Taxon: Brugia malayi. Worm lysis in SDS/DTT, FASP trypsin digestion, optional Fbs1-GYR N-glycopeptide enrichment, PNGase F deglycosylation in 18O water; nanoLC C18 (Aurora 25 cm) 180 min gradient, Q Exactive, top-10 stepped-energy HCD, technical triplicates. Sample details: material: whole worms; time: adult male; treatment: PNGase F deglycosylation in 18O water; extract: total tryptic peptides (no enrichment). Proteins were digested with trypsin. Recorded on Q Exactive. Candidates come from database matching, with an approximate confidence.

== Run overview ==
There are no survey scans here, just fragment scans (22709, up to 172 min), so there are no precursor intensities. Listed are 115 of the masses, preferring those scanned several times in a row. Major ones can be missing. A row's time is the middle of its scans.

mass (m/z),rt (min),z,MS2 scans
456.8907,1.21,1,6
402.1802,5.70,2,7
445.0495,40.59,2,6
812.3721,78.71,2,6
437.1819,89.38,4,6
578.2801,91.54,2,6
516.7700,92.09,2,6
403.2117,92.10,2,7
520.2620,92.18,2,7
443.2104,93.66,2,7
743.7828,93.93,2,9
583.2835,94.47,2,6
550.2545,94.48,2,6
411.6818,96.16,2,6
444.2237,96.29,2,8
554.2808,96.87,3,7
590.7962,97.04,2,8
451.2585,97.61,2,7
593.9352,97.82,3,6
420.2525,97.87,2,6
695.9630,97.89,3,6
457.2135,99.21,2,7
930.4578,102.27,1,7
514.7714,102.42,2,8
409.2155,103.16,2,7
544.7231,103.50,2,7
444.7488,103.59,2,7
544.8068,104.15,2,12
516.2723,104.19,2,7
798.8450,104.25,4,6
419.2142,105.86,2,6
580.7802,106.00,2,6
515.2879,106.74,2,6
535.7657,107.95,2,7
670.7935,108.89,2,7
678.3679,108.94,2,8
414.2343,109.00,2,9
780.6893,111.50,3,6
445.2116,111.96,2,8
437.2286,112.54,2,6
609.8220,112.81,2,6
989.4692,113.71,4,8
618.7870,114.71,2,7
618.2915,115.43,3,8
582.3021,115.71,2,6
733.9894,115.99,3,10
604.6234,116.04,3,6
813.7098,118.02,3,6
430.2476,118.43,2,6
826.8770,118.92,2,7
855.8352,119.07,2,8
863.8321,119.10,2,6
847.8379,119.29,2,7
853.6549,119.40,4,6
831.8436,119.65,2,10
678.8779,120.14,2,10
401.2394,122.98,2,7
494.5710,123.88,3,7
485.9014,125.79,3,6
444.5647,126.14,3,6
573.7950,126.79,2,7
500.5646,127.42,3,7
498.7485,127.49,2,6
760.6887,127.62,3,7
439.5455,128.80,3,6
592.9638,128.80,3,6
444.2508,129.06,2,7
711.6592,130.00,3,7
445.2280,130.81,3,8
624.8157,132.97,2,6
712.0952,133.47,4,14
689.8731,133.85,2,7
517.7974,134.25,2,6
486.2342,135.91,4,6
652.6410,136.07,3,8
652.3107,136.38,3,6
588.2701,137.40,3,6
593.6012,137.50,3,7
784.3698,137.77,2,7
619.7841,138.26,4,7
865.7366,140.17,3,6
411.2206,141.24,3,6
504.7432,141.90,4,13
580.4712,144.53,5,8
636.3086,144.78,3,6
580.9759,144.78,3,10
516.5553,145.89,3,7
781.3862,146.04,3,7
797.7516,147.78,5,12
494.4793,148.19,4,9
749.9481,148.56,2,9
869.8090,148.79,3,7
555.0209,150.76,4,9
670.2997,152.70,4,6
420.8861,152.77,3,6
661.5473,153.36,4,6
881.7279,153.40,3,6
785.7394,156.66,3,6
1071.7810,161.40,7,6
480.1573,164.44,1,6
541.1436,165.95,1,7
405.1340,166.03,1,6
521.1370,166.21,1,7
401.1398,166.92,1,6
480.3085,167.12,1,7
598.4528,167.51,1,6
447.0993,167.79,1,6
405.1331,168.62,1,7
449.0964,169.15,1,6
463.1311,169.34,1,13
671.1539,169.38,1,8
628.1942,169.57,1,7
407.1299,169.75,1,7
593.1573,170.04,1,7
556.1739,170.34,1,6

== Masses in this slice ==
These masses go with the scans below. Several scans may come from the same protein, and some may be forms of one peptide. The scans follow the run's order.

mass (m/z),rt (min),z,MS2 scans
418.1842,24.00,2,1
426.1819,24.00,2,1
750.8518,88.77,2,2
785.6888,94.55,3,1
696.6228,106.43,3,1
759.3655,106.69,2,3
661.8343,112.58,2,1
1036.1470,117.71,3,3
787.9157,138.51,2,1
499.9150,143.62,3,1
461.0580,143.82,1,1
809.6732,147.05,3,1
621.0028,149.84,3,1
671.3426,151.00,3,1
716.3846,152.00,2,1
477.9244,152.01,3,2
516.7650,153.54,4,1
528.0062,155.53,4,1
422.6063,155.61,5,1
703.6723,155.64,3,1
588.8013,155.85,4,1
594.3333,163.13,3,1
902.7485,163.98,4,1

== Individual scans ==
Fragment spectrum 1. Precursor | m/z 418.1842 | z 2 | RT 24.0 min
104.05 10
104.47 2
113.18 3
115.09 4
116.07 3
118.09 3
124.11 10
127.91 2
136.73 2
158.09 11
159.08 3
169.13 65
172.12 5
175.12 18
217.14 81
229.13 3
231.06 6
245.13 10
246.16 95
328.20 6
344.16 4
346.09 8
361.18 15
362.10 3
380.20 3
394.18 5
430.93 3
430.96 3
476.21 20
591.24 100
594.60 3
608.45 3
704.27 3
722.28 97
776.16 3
Peptide: IMDDDAR [almost certain, 99%]
Explained peaks: y1 175.12; y2 246.16; y3 361.18; y4 476.21; y5 591.24; y6 722.28; b2 245.13; y1-NH3 158.09; y2-NH3 229.13; y3-NH3 344.16; y6-H2O 704.27; a2 217.14; int. DD 231.06; int. DDD 346.09; int. MDD 362.10; imm. M 104.05

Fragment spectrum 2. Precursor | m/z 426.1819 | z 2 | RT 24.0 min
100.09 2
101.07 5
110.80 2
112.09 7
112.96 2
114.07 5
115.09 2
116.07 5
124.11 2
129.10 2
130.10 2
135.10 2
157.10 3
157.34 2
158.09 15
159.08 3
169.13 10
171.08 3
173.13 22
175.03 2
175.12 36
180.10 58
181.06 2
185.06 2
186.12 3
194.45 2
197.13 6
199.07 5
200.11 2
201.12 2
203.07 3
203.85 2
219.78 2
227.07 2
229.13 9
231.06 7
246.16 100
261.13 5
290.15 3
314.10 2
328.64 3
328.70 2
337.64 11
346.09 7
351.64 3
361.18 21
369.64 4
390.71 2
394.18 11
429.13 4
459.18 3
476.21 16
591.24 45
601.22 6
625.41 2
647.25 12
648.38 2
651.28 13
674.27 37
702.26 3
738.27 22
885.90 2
Relative to scan 1, this peptide measures about 16.00 Da heavier. The peaks in common include that scan's y1, y2, y3, y4 and y5. Moved by the same mass: scan 1's b2 to 261.13, y6 to 738.27.
Peptide: IM(+15.99)DDDAR [almost certain, 99%]
Explained peaks: y1 175.12; y2 246.16; y3 361.18; y4 476.21; y5 591.24; y6 738.27; y6 2+ 369.64; b2 261.13; y1-NH3 158.09; y2-NH3 229.13; y4-NH3 459.18; y6-CH4SO 674.27; y6-CH4SO 2+ 337.64; b2-CH4SO 197.13; precursor-CH4SO 2+ 394.18; int. DD-CO 203.07; int. DD 231.06; int. DDD 346.09; imm. R-NH3 112.09

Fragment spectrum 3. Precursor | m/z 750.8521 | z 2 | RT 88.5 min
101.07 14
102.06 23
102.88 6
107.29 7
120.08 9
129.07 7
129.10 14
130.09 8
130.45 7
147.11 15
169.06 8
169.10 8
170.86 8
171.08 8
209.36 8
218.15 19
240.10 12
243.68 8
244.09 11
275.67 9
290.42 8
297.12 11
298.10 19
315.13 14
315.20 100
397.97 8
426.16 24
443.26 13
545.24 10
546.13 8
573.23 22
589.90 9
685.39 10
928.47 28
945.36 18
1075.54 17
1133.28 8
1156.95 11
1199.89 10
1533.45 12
Peptide: (-17.03)-QGEQFENEIQPAK [almost certain, 99%]
Explained peaks: y1 147.11; y2 218.15; y3 315.20; y4 443.26; y6 685.39; y8 928.47; y9 1075.54; b2 169.06; b3 298.10; b4 426.16; b5 573.23; b8 945.36; y1-H2O 129.10; y1-NH3 130.09; a5 545.24; int. PA 169.10; int. EN 244.09; int. GEQ-H2O 297.12; int. GEQ 315.13; imm. Q 101.07; imm. E 102.06; imm. F 120.08

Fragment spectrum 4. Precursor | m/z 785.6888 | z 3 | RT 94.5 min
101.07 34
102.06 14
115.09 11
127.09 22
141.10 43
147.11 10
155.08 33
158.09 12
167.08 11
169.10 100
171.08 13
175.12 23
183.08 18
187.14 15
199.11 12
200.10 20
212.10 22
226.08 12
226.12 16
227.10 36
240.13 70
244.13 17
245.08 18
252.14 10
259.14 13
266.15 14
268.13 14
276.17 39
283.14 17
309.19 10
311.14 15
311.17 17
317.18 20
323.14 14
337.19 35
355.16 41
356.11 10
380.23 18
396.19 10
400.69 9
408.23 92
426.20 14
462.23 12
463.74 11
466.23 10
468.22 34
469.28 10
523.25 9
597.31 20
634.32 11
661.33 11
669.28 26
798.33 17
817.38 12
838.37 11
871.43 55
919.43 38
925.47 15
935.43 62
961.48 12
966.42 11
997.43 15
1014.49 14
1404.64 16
Peptide: no reliable match

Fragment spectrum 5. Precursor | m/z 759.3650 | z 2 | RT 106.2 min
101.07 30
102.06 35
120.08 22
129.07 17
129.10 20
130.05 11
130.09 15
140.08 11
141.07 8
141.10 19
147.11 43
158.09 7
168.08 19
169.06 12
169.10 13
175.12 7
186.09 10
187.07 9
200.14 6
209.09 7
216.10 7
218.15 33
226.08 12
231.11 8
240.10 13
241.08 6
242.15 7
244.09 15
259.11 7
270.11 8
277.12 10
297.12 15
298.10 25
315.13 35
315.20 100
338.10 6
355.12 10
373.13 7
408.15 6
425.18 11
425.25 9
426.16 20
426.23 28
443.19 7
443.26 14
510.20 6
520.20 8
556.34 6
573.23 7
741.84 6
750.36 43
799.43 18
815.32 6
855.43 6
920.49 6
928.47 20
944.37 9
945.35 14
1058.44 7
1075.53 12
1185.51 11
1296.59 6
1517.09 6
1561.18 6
Relative to scan 3, the neutral mass is about 17.03 Da heavier. Shared peaks include that scan's y1, y2, y3, y4, y8 and y9. Moved by the same mass: scan 3's b2 to 186.09, b3 to 315.13, b4 to 443.19.
Peptide: QGEQFENEIQPAK [almost certain, 99%]
Explained peaks: y1 147.11; y2 218.15; y3 315.20; y4 443.26; y5 556.34; y7 799.43; y8 928.47; y9 1075.53; b2 186.09; b3 315.13; b4 443.19; y1-H2O 129.10; y1-NH3 130.09; y2-H2O 200.14; y4-H2O 425.25; y4-NH3 426.23; b2-H2O 168.08; b2-NH3 169.06; b3-H2O 297.12; b3-NH3 298.10; b4-H2O 425.18; b4-NH3 426.16; b5-NH3 573.23; b7-H2O 815.32; b8-H2O 944.37; b8-NH3 945.35; b9-NH3 1058.44; b10-H2O 1185.51; a1 101.07; a2 158.09; precursor-H2O 2+ 750.36; int. PA-CO 141.10; int. PA 169.10; int. GE 187.07; int. EN-CO 216.10; int. EN-H2O 226.08; int. IQ 242.15; int. EN 244.09; int. FE-H2O 259.11; int. FE 277.12; int. ENE-H2O 355.12; int. ENE 373.13; int. FENE 520.20; imm. E 102.06; imm. F 120.08

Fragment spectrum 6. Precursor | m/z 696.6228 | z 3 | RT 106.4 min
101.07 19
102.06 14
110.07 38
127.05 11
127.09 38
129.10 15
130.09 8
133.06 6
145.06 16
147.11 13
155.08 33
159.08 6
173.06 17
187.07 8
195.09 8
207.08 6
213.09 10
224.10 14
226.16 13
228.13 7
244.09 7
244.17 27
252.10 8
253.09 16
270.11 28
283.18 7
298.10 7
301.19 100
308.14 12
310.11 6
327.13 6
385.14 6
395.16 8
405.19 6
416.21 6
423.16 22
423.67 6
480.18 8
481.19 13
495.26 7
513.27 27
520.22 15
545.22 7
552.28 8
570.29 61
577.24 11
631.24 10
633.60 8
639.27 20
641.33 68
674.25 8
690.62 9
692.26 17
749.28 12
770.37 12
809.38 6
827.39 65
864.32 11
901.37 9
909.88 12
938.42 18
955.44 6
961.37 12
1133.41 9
Peptide: no peptide assigned

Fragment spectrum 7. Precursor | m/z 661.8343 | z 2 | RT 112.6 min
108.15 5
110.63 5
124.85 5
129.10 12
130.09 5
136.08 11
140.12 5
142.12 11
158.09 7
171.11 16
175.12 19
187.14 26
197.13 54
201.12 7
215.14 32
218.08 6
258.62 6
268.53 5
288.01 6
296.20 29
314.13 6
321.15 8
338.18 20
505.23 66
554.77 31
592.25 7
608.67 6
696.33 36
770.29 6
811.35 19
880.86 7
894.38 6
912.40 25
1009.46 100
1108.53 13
Peptide: ITVPTN(+0.98)GATEYR [almost certain, 99%]
Explained peaks: y1 175.12; y2 338.18; y6 696.33; y7 811.35; y8 912.40; y9 1009.46; y9 2+ 505.23; y10 1108.53; y10 2+ 554.77; b2 215.14; y1-NH3 158.09; y2-NH3 321.15; b2-H2O 197.13; b3-H2O 296.20; a2 187.14; int. TV 201.12; int. PTN(+0.98) 314.13; imm. Y 136.08

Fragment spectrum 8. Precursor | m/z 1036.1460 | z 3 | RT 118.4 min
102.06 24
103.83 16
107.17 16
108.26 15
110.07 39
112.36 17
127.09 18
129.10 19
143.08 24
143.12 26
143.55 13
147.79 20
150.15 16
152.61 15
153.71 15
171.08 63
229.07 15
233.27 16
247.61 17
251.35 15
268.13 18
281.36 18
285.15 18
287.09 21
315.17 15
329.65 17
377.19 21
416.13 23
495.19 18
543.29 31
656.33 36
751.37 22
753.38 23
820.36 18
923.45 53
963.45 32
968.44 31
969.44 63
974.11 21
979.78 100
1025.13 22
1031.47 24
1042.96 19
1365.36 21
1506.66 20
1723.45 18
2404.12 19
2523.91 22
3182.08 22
Peptide: not identified

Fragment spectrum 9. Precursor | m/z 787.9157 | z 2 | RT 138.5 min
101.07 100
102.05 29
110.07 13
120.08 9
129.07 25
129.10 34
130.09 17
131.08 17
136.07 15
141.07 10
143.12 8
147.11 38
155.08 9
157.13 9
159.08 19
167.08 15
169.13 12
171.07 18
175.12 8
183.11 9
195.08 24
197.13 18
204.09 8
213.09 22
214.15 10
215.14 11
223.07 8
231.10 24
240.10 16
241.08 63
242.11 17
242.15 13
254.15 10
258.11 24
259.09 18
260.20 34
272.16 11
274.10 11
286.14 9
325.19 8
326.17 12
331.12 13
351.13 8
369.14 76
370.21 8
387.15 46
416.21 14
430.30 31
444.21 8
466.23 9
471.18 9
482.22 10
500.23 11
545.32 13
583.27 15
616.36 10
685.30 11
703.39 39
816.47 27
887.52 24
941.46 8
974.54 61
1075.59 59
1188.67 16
Peptide: EEQLTSALSADGILK [almost certain, 99%]
Explained peaks: y1 147.11; y2 260.20; y4 430.30; y5 545.32; y6 616.36; y7 703.39; y8 816.47; y9 887.52; y10 974.54; y11 1075.59; y12 1188.67; b2 259.09; b3 387.15; b4 500.23; y1-H2O 129.10; y1-NH3 130.09; b2-H2O 241.08; b3-H2O 369.14; b4-H2O 482.22; b5-H2O 583.27; b9-H2O 941.46; a1 102.05; a2 231.10; int. SA-CO 131.08; int. SA-H2O 141.07; int. SA 159.08; int. LT-H2O 197.13; int. QL-CO 214.15; int. LT 215.14; int. EQ-H2O 240.10; int. QL 242.15; int. SAL-H2O 254.15; int. EQ 258.11; int. SAL 272.16; int. SAD 274.10; int. DGI 286.14; int. SADG 331.12; imm. Q 101.07

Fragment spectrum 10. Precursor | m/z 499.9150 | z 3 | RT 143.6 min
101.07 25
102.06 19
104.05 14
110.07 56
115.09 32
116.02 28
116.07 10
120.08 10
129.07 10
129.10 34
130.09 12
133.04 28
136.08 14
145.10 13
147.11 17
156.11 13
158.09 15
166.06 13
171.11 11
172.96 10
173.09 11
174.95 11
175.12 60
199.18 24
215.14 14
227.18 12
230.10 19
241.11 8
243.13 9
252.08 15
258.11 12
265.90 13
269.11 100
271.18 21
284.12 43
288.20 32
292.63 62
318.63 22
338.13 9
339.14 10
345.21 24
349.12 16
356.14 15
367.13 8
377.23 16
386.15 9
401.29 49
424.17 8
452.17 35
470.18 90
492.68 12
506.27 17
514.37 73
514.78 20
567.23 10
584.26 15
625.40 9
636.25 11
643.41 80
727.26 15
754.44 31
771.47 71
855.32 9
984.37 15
Peptide: MHSNPC(+57.02)QELILR [almost certain, 99%]
Explained peaks: y1 175.12; y2 288.20; y3 401.29; y4 514.37; y5 643.41; y6 771.47; y8 2+ 514.78; b2 269.11; b3 356.14; b4 470.18; b5 567.23; b5 2+ 284.12; b6 727.26; b7 855.32; b8 984.37; b8 2+ 492.68; y1-NH3 158.09; y2-NH3 271.18; y5-H2O 625.40; y6-NH3 754.44; y6-H2O 2+ 377.23; y8-NH3 2+ 506.27; b3-H2O 338.13; b4-H2O 452.17; a2 241.11; int. LI-CO 199.18; int. EL-CO 215.14; int. LI 227.18; int. EL 243.13; int. QE 258.11; int. HSN 339.14; int. PC(+57.02)Q 386.15; imm. Q 101.07; imm. E 102.06; imm. M 104.05; imm. H 110.07; imm. C(cam) 133.04

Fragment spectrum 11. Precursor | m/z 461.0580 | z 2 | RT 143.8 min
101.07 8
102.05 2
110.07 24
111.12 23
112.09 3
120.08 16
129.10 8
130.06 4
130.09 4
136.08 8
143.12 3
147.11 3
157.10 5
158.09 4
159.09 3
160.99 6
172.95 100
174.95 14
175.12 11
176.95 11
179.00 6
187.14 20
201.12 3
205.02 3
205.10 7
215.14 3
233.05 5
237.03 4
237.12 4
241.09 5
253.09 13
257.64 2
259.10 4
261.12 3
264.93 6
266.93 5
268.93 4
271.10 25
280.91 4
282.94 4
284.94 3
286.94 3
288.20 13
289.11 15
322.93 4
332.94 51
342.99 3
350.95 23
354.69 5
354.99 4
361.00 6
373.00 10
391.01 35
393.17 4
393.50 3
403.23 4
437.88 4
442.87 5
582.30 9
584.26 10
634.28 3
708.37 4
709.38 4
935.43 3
Peptide: no confident match

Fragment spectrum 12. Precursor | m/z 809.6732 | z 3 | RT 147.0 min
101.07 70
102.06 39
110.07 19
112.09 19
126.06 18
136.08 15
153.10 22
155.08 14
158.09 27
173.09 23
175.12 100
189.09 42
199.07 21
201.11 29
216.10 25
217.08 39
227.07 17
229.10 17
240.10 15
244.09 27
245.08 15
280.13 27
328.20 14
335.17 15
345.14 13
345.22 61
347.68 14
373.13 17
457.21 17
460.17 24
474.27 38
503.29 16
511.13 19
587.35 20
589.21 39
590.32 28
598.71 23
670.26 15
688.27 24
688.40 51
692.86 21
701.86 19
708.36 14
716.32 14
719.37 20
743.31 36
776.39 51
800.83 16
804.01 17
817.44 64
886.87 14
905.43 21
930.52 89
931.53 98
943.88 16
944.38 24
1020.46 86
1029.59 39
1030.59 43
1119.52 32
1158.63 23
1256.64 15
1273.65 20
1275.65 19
Peptide: unknown
Several fragments fit a peptide of similar m/z: SEQDEVLETIEGLR (2+, m/z 809.40): y1 175.12; b2 217.08; b3 345.14; y3 345.22; b4 460.17; y4 474.27; y5 587.35; b5 589.21; y6 688.40; y7 817.44; y8 930.52; y9 1029.59; y10 1158.63

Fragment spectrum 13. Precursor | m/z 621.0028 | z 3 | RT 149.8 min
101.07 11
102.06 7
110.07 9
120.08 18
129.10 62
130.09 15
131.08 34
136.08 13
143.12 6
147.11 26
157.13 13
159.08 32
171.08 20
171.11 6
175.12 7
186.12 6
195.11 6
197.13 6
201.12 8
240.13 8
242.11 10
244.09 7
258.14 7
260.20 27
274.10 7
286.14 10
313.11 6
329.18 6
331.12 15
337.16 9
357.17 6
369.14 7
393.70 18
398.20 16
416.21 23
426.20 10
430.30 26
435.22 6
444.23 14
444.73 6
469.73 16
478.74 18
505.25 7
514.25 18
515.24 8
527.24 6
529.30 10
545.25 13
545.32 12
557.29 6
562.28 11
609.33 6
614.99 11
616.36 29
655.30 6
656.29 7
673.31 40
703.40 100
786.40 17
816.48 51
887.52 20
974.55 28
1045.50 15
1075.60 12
Against scan 9, the neutral mass is about 286.17 Da heavier. Shared peaks include that scan's y4, y5, y6, y7, y8, y9, y10 and y11. Moved by the same mass: scan 9's b2 to 545.25 (b5 here), b3 to 673.31 (b6 here), b4 to 786.40 (b7 here).
Peptide: SAKEEQLTSALSADGILK [almost certain, 99%]
Explained peaks: y1 147.11; y2 260.20; y4 430.30; y5 545.32; y6 616.36; y7 703.40; y8 816.48; y9 887.52; y10 974.55; y11 1075.60; b2 159.08; b4 416.21; b5 545.25; b6 673.31; b6 2+ 337.16; b7 786.40; b7 2+ 393.70; b10 1045.50; y1-H2O 129.10; y1-NH3 130.09; y11-H2O 2+ 529.30; b4-H2O 398.20; b5-H2O 527.24; b6-H2O 655.30; b6-NH3 656.29; b8-H2O 2+ 435.22; b9-H2O 2+ 478.74; b10-H2O 2+ 514.25; a2 131.08; precursor-H2O 3+ 614.99; int. GI-CO 143.12; int. GI 171.11; int. LS 201.12; int. KE-H2O 240.13; int. ADG 244.09; int. KE 258.14; int. SAD 274.10; int. DGI 286.14; int. AKE 329.18; int. SADG 331.12; int. ADGI 357.17; int. KEEQ 515.24; imm. Q 101.07; imm. E 102.06

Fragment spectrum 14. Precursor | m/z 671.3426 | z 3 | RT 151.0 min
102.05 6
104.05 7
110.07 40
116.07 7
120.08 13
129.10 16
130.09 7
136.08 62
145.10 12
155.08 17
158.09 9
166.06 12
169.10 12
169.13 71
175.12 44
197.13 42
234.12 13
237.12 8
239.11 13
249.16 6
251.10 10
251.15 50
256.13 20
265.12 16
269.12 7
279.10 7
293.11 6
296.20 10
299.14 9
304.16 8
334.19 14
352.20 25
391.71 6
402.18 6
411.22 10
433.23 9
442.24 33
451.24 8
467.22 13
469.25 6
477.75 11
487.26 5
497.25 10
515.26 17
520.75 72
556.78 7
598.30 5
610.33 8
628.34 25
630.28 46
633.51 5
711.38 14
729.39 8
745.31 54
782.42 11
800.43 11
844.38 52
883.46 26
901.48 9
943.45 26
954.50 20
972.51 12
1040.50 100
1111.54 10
Peptide: LHTYITATAPVVDYYER [almost certain, 99%]
Explained peaks: y1 175.12; y2 304.16; y3 467.22; y4 630.28; y5 745.31; y6 844.38; y7 943.45; y8 1040.50; y8 2+ 520.75; y9 1111.54; b2 251.15; b3 352.20; b4 515.26; b5 628.34; b6 729.39; b7 800.43; b8 901.48; b8 2+ 451.24; b9 972.51; y1-NH3 158.09; b3-H2O 334.19; b4-H2O 497.25; b5-H2O 610.33; b6-H2O 711.38; b7-H2O 782.42; b7-H2O 2+ 391.71; b8-H2O 883.46; b8-H2O 2+ 442.24; b9-H2O 954.50; b9-H2O 2+ 477.75; a4 487.26; int. AP 169.10; int. PV-CO 169.13; int. PV 197.13; int. TY-CO 237.12; int. HT 239.11; int. DY-CO 251.10; int. TY 265.12; int. DY 279.10; int. YE 293.11; int. PVV 296.20; int. HTY 402.18; int. PVVD 411.22; imm. E 102.05; imm. H 110.07; imm. Y 136.08

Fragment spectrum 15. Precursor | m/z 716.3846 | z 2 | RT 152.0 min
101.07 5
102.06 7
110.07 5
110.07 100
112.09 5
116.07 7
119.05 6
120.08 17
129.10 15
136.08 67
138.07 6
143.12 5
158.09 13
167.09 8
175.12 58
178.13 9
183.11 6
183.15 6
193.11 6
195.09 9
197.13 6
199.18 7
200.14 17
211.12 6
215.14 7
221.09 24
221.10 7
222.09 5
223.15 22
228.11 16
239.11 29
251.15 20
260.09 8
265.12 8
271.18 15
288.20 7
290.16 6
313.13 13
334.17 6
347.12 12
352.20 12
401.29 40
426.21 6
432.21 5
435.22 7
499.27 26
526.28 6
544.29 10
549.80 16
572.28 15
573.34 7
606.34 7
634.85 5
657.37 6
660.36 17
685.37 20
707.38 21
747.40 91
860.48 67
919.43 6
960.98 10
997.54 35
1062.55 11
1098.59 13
Peptide: YGLTHLSSGDLLR [almost certain, 99%]
Explained peaks: y1 175.12; y2 288.20; y3 401.29; y5 573.34; y6 660.36; y7 747.40; y8 860.48; y9 997.54; y9 2+ 499.27; y10 1098.59; y10 2+ 549.80; y11 2+ 606.34; y12 2+ 634.85; b2 221.09; b3 334.17; b4 435.22; b5 572.28; b6 685.37; y1-NH3 158.09; y2-NH3 271.18; a5 544.29; a6 657.37; precursor-H2O 2+ 707.38; int. LT-H2O 197.13; int. TH-CO 211.12; int. LT 215.14; int. TH-H2O 221.10; int. HL-CO 223.15; int. TH 239.11; int. HL 251.15; int. SGD 260.09; int. SSGD 347.12; int. LTH 352.20; imm. H 110.07; imm. R-NH3 112.09; imm. Y 136.08

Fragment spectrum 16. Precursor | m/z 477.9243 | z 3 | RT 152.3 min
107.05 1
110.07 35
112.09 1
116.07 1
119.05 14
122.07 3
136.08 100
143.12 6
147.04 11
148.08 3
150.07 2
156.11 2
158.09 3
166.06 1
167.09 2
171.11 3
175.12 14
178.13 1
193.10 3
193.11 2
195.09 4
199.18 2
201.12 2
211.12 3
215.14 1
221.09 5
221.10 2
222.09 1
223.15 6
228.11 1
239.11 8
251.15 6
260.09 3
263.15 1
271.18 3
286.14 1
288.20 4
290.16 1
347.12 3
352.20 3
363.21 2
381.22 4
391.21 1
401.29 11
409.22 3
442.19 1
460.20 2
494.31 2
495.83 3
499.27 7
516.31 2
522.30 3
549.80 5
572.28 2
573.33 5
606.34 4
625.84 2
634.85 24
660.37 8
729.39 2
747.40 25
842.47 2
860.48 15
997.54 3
The same neutral mass as scan 15, at another charge and at about the same time. Shared peaks include scan 15's y6, y7, y8, y9, y9 2+, y10 2+, y11 2+ and y12 2+.
Peptide: YGLTHLSSGDLLR [almost certain, 99%]
Explained peaks: y1 175.12; y2 288.20; y3 401.29; y4 516.31; y5 573.33; y6 660.37; y7 747.40; y8 860.48; y9 997.54; y9 2+ 499.27; y10 2+ 549.80; y11 2+ 606.34; y12 2+ 634.85; b2 221.09; b5 572.28; y1-NH3 158.09; y2-NH3 271.18; y7-H2O 729.39; y8-H2O 842.47; y12-H2O 2+ 625.84; a2 193.10; int. GL-CO 143.12; int. GL 171.11; int. LS 201.12; int. TH-CO 211.12; int. LT 215.14; int. TH-H2O 221.10; int. HL-CO 223.15; int. TH 239.11; int. HL 251.15; int. SGD 260.09; int. GDL 286.14; int. SSGD 347.12; int. LTH 352.20; int. GLTH 409.22; imm. H 110.07; imm. R-NH3 112.09; imm. Y 136.08

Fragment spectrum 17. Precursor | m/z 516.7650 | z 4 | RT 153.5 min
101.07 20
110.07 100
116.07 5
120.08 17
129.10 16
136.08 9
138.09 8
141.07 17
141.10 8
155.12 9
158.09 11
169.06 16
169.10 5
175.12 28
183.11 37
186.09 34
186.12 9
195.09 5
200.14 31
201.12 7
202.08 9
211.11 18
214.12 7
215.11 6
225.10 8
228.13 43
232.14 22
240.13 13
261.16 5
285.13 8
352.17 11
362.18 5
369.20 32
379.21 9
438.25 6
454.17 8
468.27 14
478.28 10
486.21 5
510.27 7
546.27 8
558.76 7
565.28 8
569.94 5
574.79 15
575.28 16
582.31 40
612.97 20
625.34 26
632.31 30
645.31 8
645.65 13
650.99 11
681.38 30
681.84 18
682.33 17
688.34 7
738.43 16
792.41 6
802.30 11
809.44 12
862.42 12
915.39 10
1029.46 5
Peptide: LNLSNFHSNDLQVNVHGR [almost certain, 99%]
Explained peaks: y1 175.12; y2 232.14; y3 369.20; y4 468.27; y5 582.31; y6 681.38; y7 809.44; y12 2+ 688.34; y14 3+ 546.27; y15 2+ 862.42; y15 3+ 575.28; y16 3+ 612.97; y17 3+ 650.99; b2 228.13; y1-NH3 158.09; y2-NH3 215.11; y3-NH3 352.17; y5-NH3 565.28; y7-NH3 792.41; y9-H2O 2+ 510.27; b2-NH3 211.11; a2 200.14; int. LS-H2O 183.11; int. VN-CO 186.12; int. HG 195.09; int. LS 201.12; int. SN 202.08; int. VN 214.12; int. HS 225.10; int. FH 285.13; int. HSND 454.17; int. SNFH 486.21; imm. Q 101.07; imm. H 110.07; imm. F 120.08
Another precursor seems to contribute: ANVDEGSHLFVFGR (3+, m/z 516.59): b2 186.09; y3 379.21; y4 478.28; y5 625.34; y6 738.43

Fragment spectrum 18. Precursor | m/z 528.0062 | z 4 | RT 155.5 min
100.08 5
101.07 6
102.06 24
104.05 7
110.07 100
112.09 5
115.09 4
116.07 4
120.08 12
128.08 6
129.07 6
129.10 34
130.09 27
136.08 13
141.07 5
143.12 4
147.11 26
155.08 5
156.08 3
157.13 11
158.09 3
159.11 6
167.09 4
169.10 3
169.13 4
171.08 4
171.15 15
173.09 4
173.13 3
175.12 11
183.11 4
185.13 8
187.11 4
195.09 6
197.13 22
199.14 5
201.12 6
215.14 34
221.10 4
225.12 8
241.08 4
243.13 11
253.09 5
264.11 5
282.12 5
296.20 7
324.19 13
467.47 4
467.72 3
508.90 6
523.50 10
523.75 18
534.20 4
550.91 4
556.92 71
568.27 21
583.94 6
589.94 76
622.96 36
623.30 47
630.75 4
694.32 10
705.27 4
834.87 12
Peptide: ELVVSGHHDEREEGGSMIK [highly likely, 90%]
Explained peaks: y1 147.11; y10 2+ 568.27; y12 2+ 694.32; y13 3+ 508.90; y15 2+ 834.87; y15 3+ 556.92; y16 3+ 589.94; y17 3+ 622.96; y17 4+ 467.47; b2 243.13; y1-H2O 129.10; y1-NH3 130.09; b2-H2O 225.12; b3-H2O 324.19; a1 102.06; a2 215.14; precursor-H2O 4+ 523.50; precursor-NH3 4+ 523.75; int. VS-CO 159.11; int. GH-CO 167.09; int. VS-H2O 169.10; int. VV-CO 171.15; int. VS 187.11; int. GH 195.09; int. VV 199.14; int. HD 253.09; int. SGH-H2O 264.11; int. SGH 282.12; imm. M 104.05; imm. H 110.07; imm. R-NH3 112.09; y17 4+ M+1 467.72; y17 3+ M+1 623.30

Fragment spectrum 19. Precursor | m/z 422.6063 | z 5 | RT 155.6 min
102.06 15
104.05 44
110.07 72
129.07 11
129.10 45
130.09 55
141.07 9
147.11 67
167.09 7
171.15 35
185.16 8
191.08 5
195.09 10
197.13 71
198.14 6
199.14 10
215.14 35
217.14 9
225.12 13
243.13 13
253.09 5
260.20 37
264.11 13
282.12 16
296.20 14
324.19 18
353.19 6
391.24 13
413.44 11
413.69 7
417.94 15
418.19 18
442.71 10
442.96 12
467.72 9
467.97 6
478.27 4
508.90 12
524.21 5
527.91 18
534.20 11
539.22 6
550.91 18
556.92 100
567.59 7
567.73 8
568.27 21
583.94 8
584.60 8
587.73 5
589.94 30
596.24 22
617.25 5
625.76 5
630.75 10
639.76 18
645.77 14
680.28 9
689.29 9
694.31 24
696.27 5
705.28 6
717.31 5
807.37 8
Same neutral mass as scan 18, in a different charge state and at about the same time. Recurring here: scan 18's b2, y1, y10 2+, y12 2+, y13 3+, y15 3+ and y16 3+.
Peptide: ELVVSGHHDEREEGGSMIK [almost certain, 99%]
Explained peaks: y1 147.11; y2 260.20; y3 391.24; y4 478.27; y10 2+ 568.27; y12 2+ 694.31; y13 3+ 508.90; y14 3+ 527.91; y15 3+ 556.92; y16 3+ 589.94; b2 243.13; y1-H2O 129.10; y1-NH3 130.09; b2-H2O 225.12; b3-H2O 324.19; b15-H2O 2+ 807.37; a1 102.06; a2 215.14; int. GH-CO 167.09; int. VV-CO 171.15; int. GH 195.09; int. VV 199.14; int. HD 253.09; int. SGH-H2O 264.11; int. SGH 282.12; imm. M 104.05; imm. H 110.07

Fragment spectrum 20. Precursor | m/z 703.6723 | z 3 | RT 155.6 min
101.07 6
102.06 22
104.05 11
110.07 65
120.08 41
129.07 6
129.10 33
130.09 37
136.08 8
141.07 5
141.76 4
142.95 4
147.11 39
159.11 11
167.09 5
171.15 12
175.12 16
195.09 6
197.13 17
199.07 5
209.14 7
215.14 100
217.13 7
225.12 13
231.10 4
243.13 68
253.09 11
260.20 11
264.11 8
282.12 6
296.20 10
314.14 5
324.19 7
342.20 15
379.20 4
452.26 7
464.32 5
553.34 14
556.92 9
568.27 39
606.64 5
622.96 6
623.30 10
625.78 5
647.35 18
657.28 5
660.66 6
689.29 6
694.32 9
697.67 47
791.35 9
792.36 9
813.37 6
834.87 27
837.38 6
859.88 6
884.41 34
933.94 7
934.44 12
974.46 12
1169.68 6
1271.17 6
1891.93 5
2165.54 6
The same neutral mass as scan 19, in a different charge state and at about the same time. The peaks in common include scan 19's b2, y1, y2, y10 2+ and y12 2+.
Peptide: ELVVSGHHDEREEGGSMIK [almost certain, 99%]
Explained peaks: y1 147.11; y2 260.20; y10 2+ 568.27; y11 2+ 625.78; y12 2+ 694.32; y14 2+ 791.35; y15 2+ 834.87; y16 2+ 884.41; y17 2+ 933.94; y17 3+ 622.96; y18 3+ 660.66; b2 243.13; b3 342.20; b9 974.46; b16 2+ 859.88; y1-H2O 129.10; y1-NH3 130.09; b2-H2O 225.12; b3-H2O 324.19; a1 102.06; a2 215.14; precursor-H2O 3+ 697.67; int. GH-CO 167.09; int. GH 195.09; int. HD 253.09; int. SGH-H2O 264.11; int. SGH 282.12; imm. M 104.05; imm. H 110.07; y17 3+ M+1 623.30; y17 2+ M+1 934.44

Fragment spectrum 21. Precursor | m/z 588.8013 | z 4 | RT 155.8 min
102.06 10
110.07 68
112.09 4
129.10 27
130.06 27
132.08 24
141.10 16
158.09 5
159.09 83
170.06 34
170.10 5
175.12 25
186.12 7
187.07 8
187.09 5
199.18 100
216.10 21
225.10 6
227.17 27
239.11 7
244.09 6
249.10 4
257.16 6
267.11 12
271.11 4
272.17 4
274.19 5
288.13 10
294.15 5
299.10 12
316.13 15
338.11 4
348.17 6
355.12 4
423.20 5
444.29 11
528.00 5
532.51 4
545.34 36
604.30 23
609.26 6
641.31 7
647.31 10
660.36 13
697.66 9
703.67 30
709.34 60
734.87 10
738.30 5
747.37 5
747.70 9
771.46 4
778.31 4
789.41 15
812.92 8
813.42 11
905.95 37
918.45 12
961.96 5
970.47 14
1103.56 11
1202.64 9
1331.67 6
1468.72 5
Peptide: IIWEGEGVHEVGKEEDTGIVR [almost certain, 99%]
Explained peaks: y1 175.12; y2 274.19; y4 444.29; y5 545.34; y6 660.36; y7 789.41; y8 918.45; y10 1103.56; y11 1202.64; y12 1331.67; y13 1468.72; y13 2+ 734.87; y15 2+ 812.92; y17 2+ 905.95; y17 3+ 604.30; y18 2+ 970.47; y18 3+ 647.31; y19 3+ 709.34; b2 227.17; y1-NH3 158.09; y2-NH3 257.16; a2 199.18; int. GK 186.12; int. EG 187.07; int. HE-CO 239.11; int. GEG 244.09; int. HE-H2O 249.10; int. HE 267.11; int. WE-CO 288.13; int. GVH 294.15; int. WE 316.13; int. EGVH 423.20; imm. E 102.06; imm. H 110.07; imm. R-NH3 112.09; imm. W 159.09; y15 2+ M+1 813.42

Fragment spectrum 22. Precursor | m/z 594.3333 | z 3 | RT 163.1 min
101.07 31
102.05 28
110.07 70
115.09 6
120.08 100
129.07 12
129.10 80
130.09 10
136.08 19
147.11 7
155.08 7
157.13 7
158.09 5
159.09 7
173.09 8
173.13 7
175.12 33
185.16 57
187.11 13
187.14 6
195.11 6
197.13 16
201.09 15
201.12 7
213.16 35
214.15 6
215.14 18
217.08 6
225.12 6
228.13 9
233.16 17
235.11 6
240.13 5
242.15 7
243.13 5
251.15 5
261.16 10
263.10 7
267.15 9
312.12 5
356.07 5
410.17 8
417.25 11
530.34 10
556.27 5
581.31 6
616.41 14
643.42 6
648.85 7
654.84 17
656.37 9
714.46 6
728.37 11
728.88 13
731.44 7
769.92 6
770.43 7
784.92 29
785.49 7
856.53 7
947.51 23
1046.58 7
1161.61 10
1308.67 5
Peptide: LVLFFDVSEDTLVKR [almost certain, 99%]
Explained peaks: y1 175.12; y5 616.41; y6 731.44; y8 947.51; y9 1046.58; y10 1161.61; y10 2+ 581.31; y11 1308.67; y11 2+ 654.84; y12 2+ 728.37; y13 2+ 784.92; b2 213.16; y1-NH3 158.09; a2 185.16; int. FFD 410.17; imm. E 102.05; imm. F 120.08; y12 2+ M+1 728.88

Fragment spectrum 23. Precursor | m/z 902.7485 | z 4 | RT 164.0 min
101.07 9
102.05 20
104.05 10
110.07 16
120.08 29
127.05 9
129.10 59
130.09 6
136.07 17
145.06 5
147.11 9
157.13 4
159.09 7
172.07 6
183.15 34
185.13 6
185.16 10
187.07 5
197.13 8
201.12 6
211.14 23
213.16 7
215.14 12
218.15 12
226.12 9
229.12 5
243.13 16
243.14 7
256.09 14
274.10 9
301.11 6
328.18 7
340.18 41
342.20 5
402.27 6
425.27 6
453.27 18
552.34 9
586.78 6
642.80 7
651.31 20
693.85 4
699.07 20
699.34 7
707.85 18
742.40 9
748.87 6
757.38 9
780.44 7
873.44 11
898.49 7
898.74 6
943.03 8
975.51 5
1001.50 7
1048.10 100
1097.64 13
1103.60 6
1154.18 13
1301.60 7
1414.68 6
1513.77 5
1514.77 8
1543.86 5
Peptide: GSELNKLMQNGELVPLEIVLDLVKEAMIEAIAK [almost certain, 99%]
Explained peaks: y1 147.11; y2 218.15; y4 402.27; y9 975.51; y10 1103.60; y14 1543.86; y17 2+ 943.03; y19 2+ 1048.10; y19 3+ 699.07; y20 2+ 1097.64; y21 2+ 1154.18; b2 145.06; b3 274.10; b7 742.40; b8 873.44; b9 1001.50; b11 2+ 586.78; b12 1301.60; b12 2+ 651.31; b13 1414.68; b13 2+ 707.85; b14 1513.77; b14 2+ 757.38; y1-H2O 129.10; y1-NH3 130.09; y2-NH3 201.12; b2-H2O 127.05; b3-H2O 256.09; b12-NH3 2+ 642.80; b13-NH3 2+ 699.34; b14-NH3 2+ 748.87; precursor-NH3 4+ 898.49; int. AI-CO 157.13; int. NG 172.07; int. PL-CO 183.15; int. AI 185.13; int. LV-CO 185.16; int. GE 187.07; int. VP 197.13; int. PL 211.14; int. LV 213.16; int. EL-CO 215.14; int. LD 229.12; int. EL 243.13; int. NK 243.14; int. NGE 301.11; int. VLD 328.18; int. PLE 340.18; int. ELV 342.20; int. PLEI 453.27; int. PLEIV 552.34; imm. Q 101.07; imm. E 102.05; imm. M 104.05; precursor-NH3 4+ M+1 898.74; b14 M+1 1514.77

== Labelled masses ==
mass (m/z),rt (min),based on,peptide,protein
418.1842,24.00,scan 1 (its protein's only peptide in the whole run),IMDDDAR,Uncharacterized protein (A0A4E9ETM7) (rests on one peptide)
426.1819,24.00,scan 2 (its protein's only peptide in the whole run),IM(+15.99)DDDAR,Uncharacterized protein (A0A4E9ETM7) (rests on one peptide)
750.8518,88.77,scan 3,(-17.03)-QGEQFENEIQPAK,Adenylate kinase isoenzyme 1 (A0A0H5S4P3)
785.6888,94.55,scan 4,unassigned,-
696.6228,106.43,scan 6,unassigned,-
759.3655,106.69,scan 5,QGEQFENEIQPAK,Adenylate kinase isoenzyme 1 (A0A0H5S4P3)
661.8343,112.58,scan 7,ITVPTN(+0.98)GATEYR,Bm16888 (A0A0H5SQC3)
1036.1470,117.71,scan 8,unassigned,-
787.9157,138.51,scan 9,EEQLTSALSADGILK,Bm16888 (A0A0H5SQC3)
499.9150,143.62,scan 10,MHSNPC(+57.02)QELILR,Bm16888 (A0A0H5SQC3)
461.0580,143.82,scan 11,unassigned,-
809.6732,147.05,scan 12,unassigned,-
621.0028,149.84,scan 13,SAKEEQLTSALSADGILK,Bm16888 (A0A0H5SQC3)
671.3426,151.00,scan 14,LHTYITATAPVVDYYER,Adenylate kinase isoenzyme 1 (A0A0H5S4P3)
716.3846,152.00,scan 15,YGLTHLSSGDLLR,Adenylate kinase isoenzyme 1 (A0A0H5S4P3)
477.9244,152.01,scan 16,YGLTHLSSGDLLR,Adenylate kinase isoenzyme 1 (A0A0H5S4P3)
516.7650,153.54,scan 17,LNLSNFHSNDLQVNVHGR,Bm16888 (A0A0H5SQC3)
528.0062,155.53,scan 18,ELVVSGHHDEREEGGSMIK,Bm16888 (A0A0H5SQC3)
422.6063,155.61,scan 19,ELVVSGHHDEREEGGSMIK,Bm16888 (A0A0H5SQC3)
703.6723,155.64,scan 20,ELVVSGHHDEREEGGSMIK,Bm16888 (A0A0H5SQC3)
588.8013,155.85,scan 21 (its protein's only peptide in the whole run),IIWEGEGVHEVGKEEDTGIVR,"GDP-mannose 4,6-dehydratase (A0A0K0J7Z8) (rests on one peptide)"
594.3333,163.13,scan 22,LVLFFDVSEDTLVKR,Adenylate kinase isoenzyme 1 (A0A0H5S4P3)
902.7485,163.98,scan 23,GSELNKLMQNGELVPLEIVLDLVKEAMIEAIAK,Adenylate kinase isoenzyme 1 (A0A0H5S4P3)

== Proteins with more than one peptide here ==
- Scans 3, 5, 14, 15, 16, 22 and 23: 5 peptides of Adenylate kinase isoenzyme 1 (Bm14014, A0A0H5S4P3). These scans cover residues 43-55, 65-97, 113-140 and 162-178 of its 207 residues.
- Scans 7, 9, 10, 13, 17, 18, 19 and 20: 6 peptides of Bm16888 (Bm16888, A0A0H5SQC3). These scans cover residues 72-108, 120-149 and 161-172 of its 180 residues.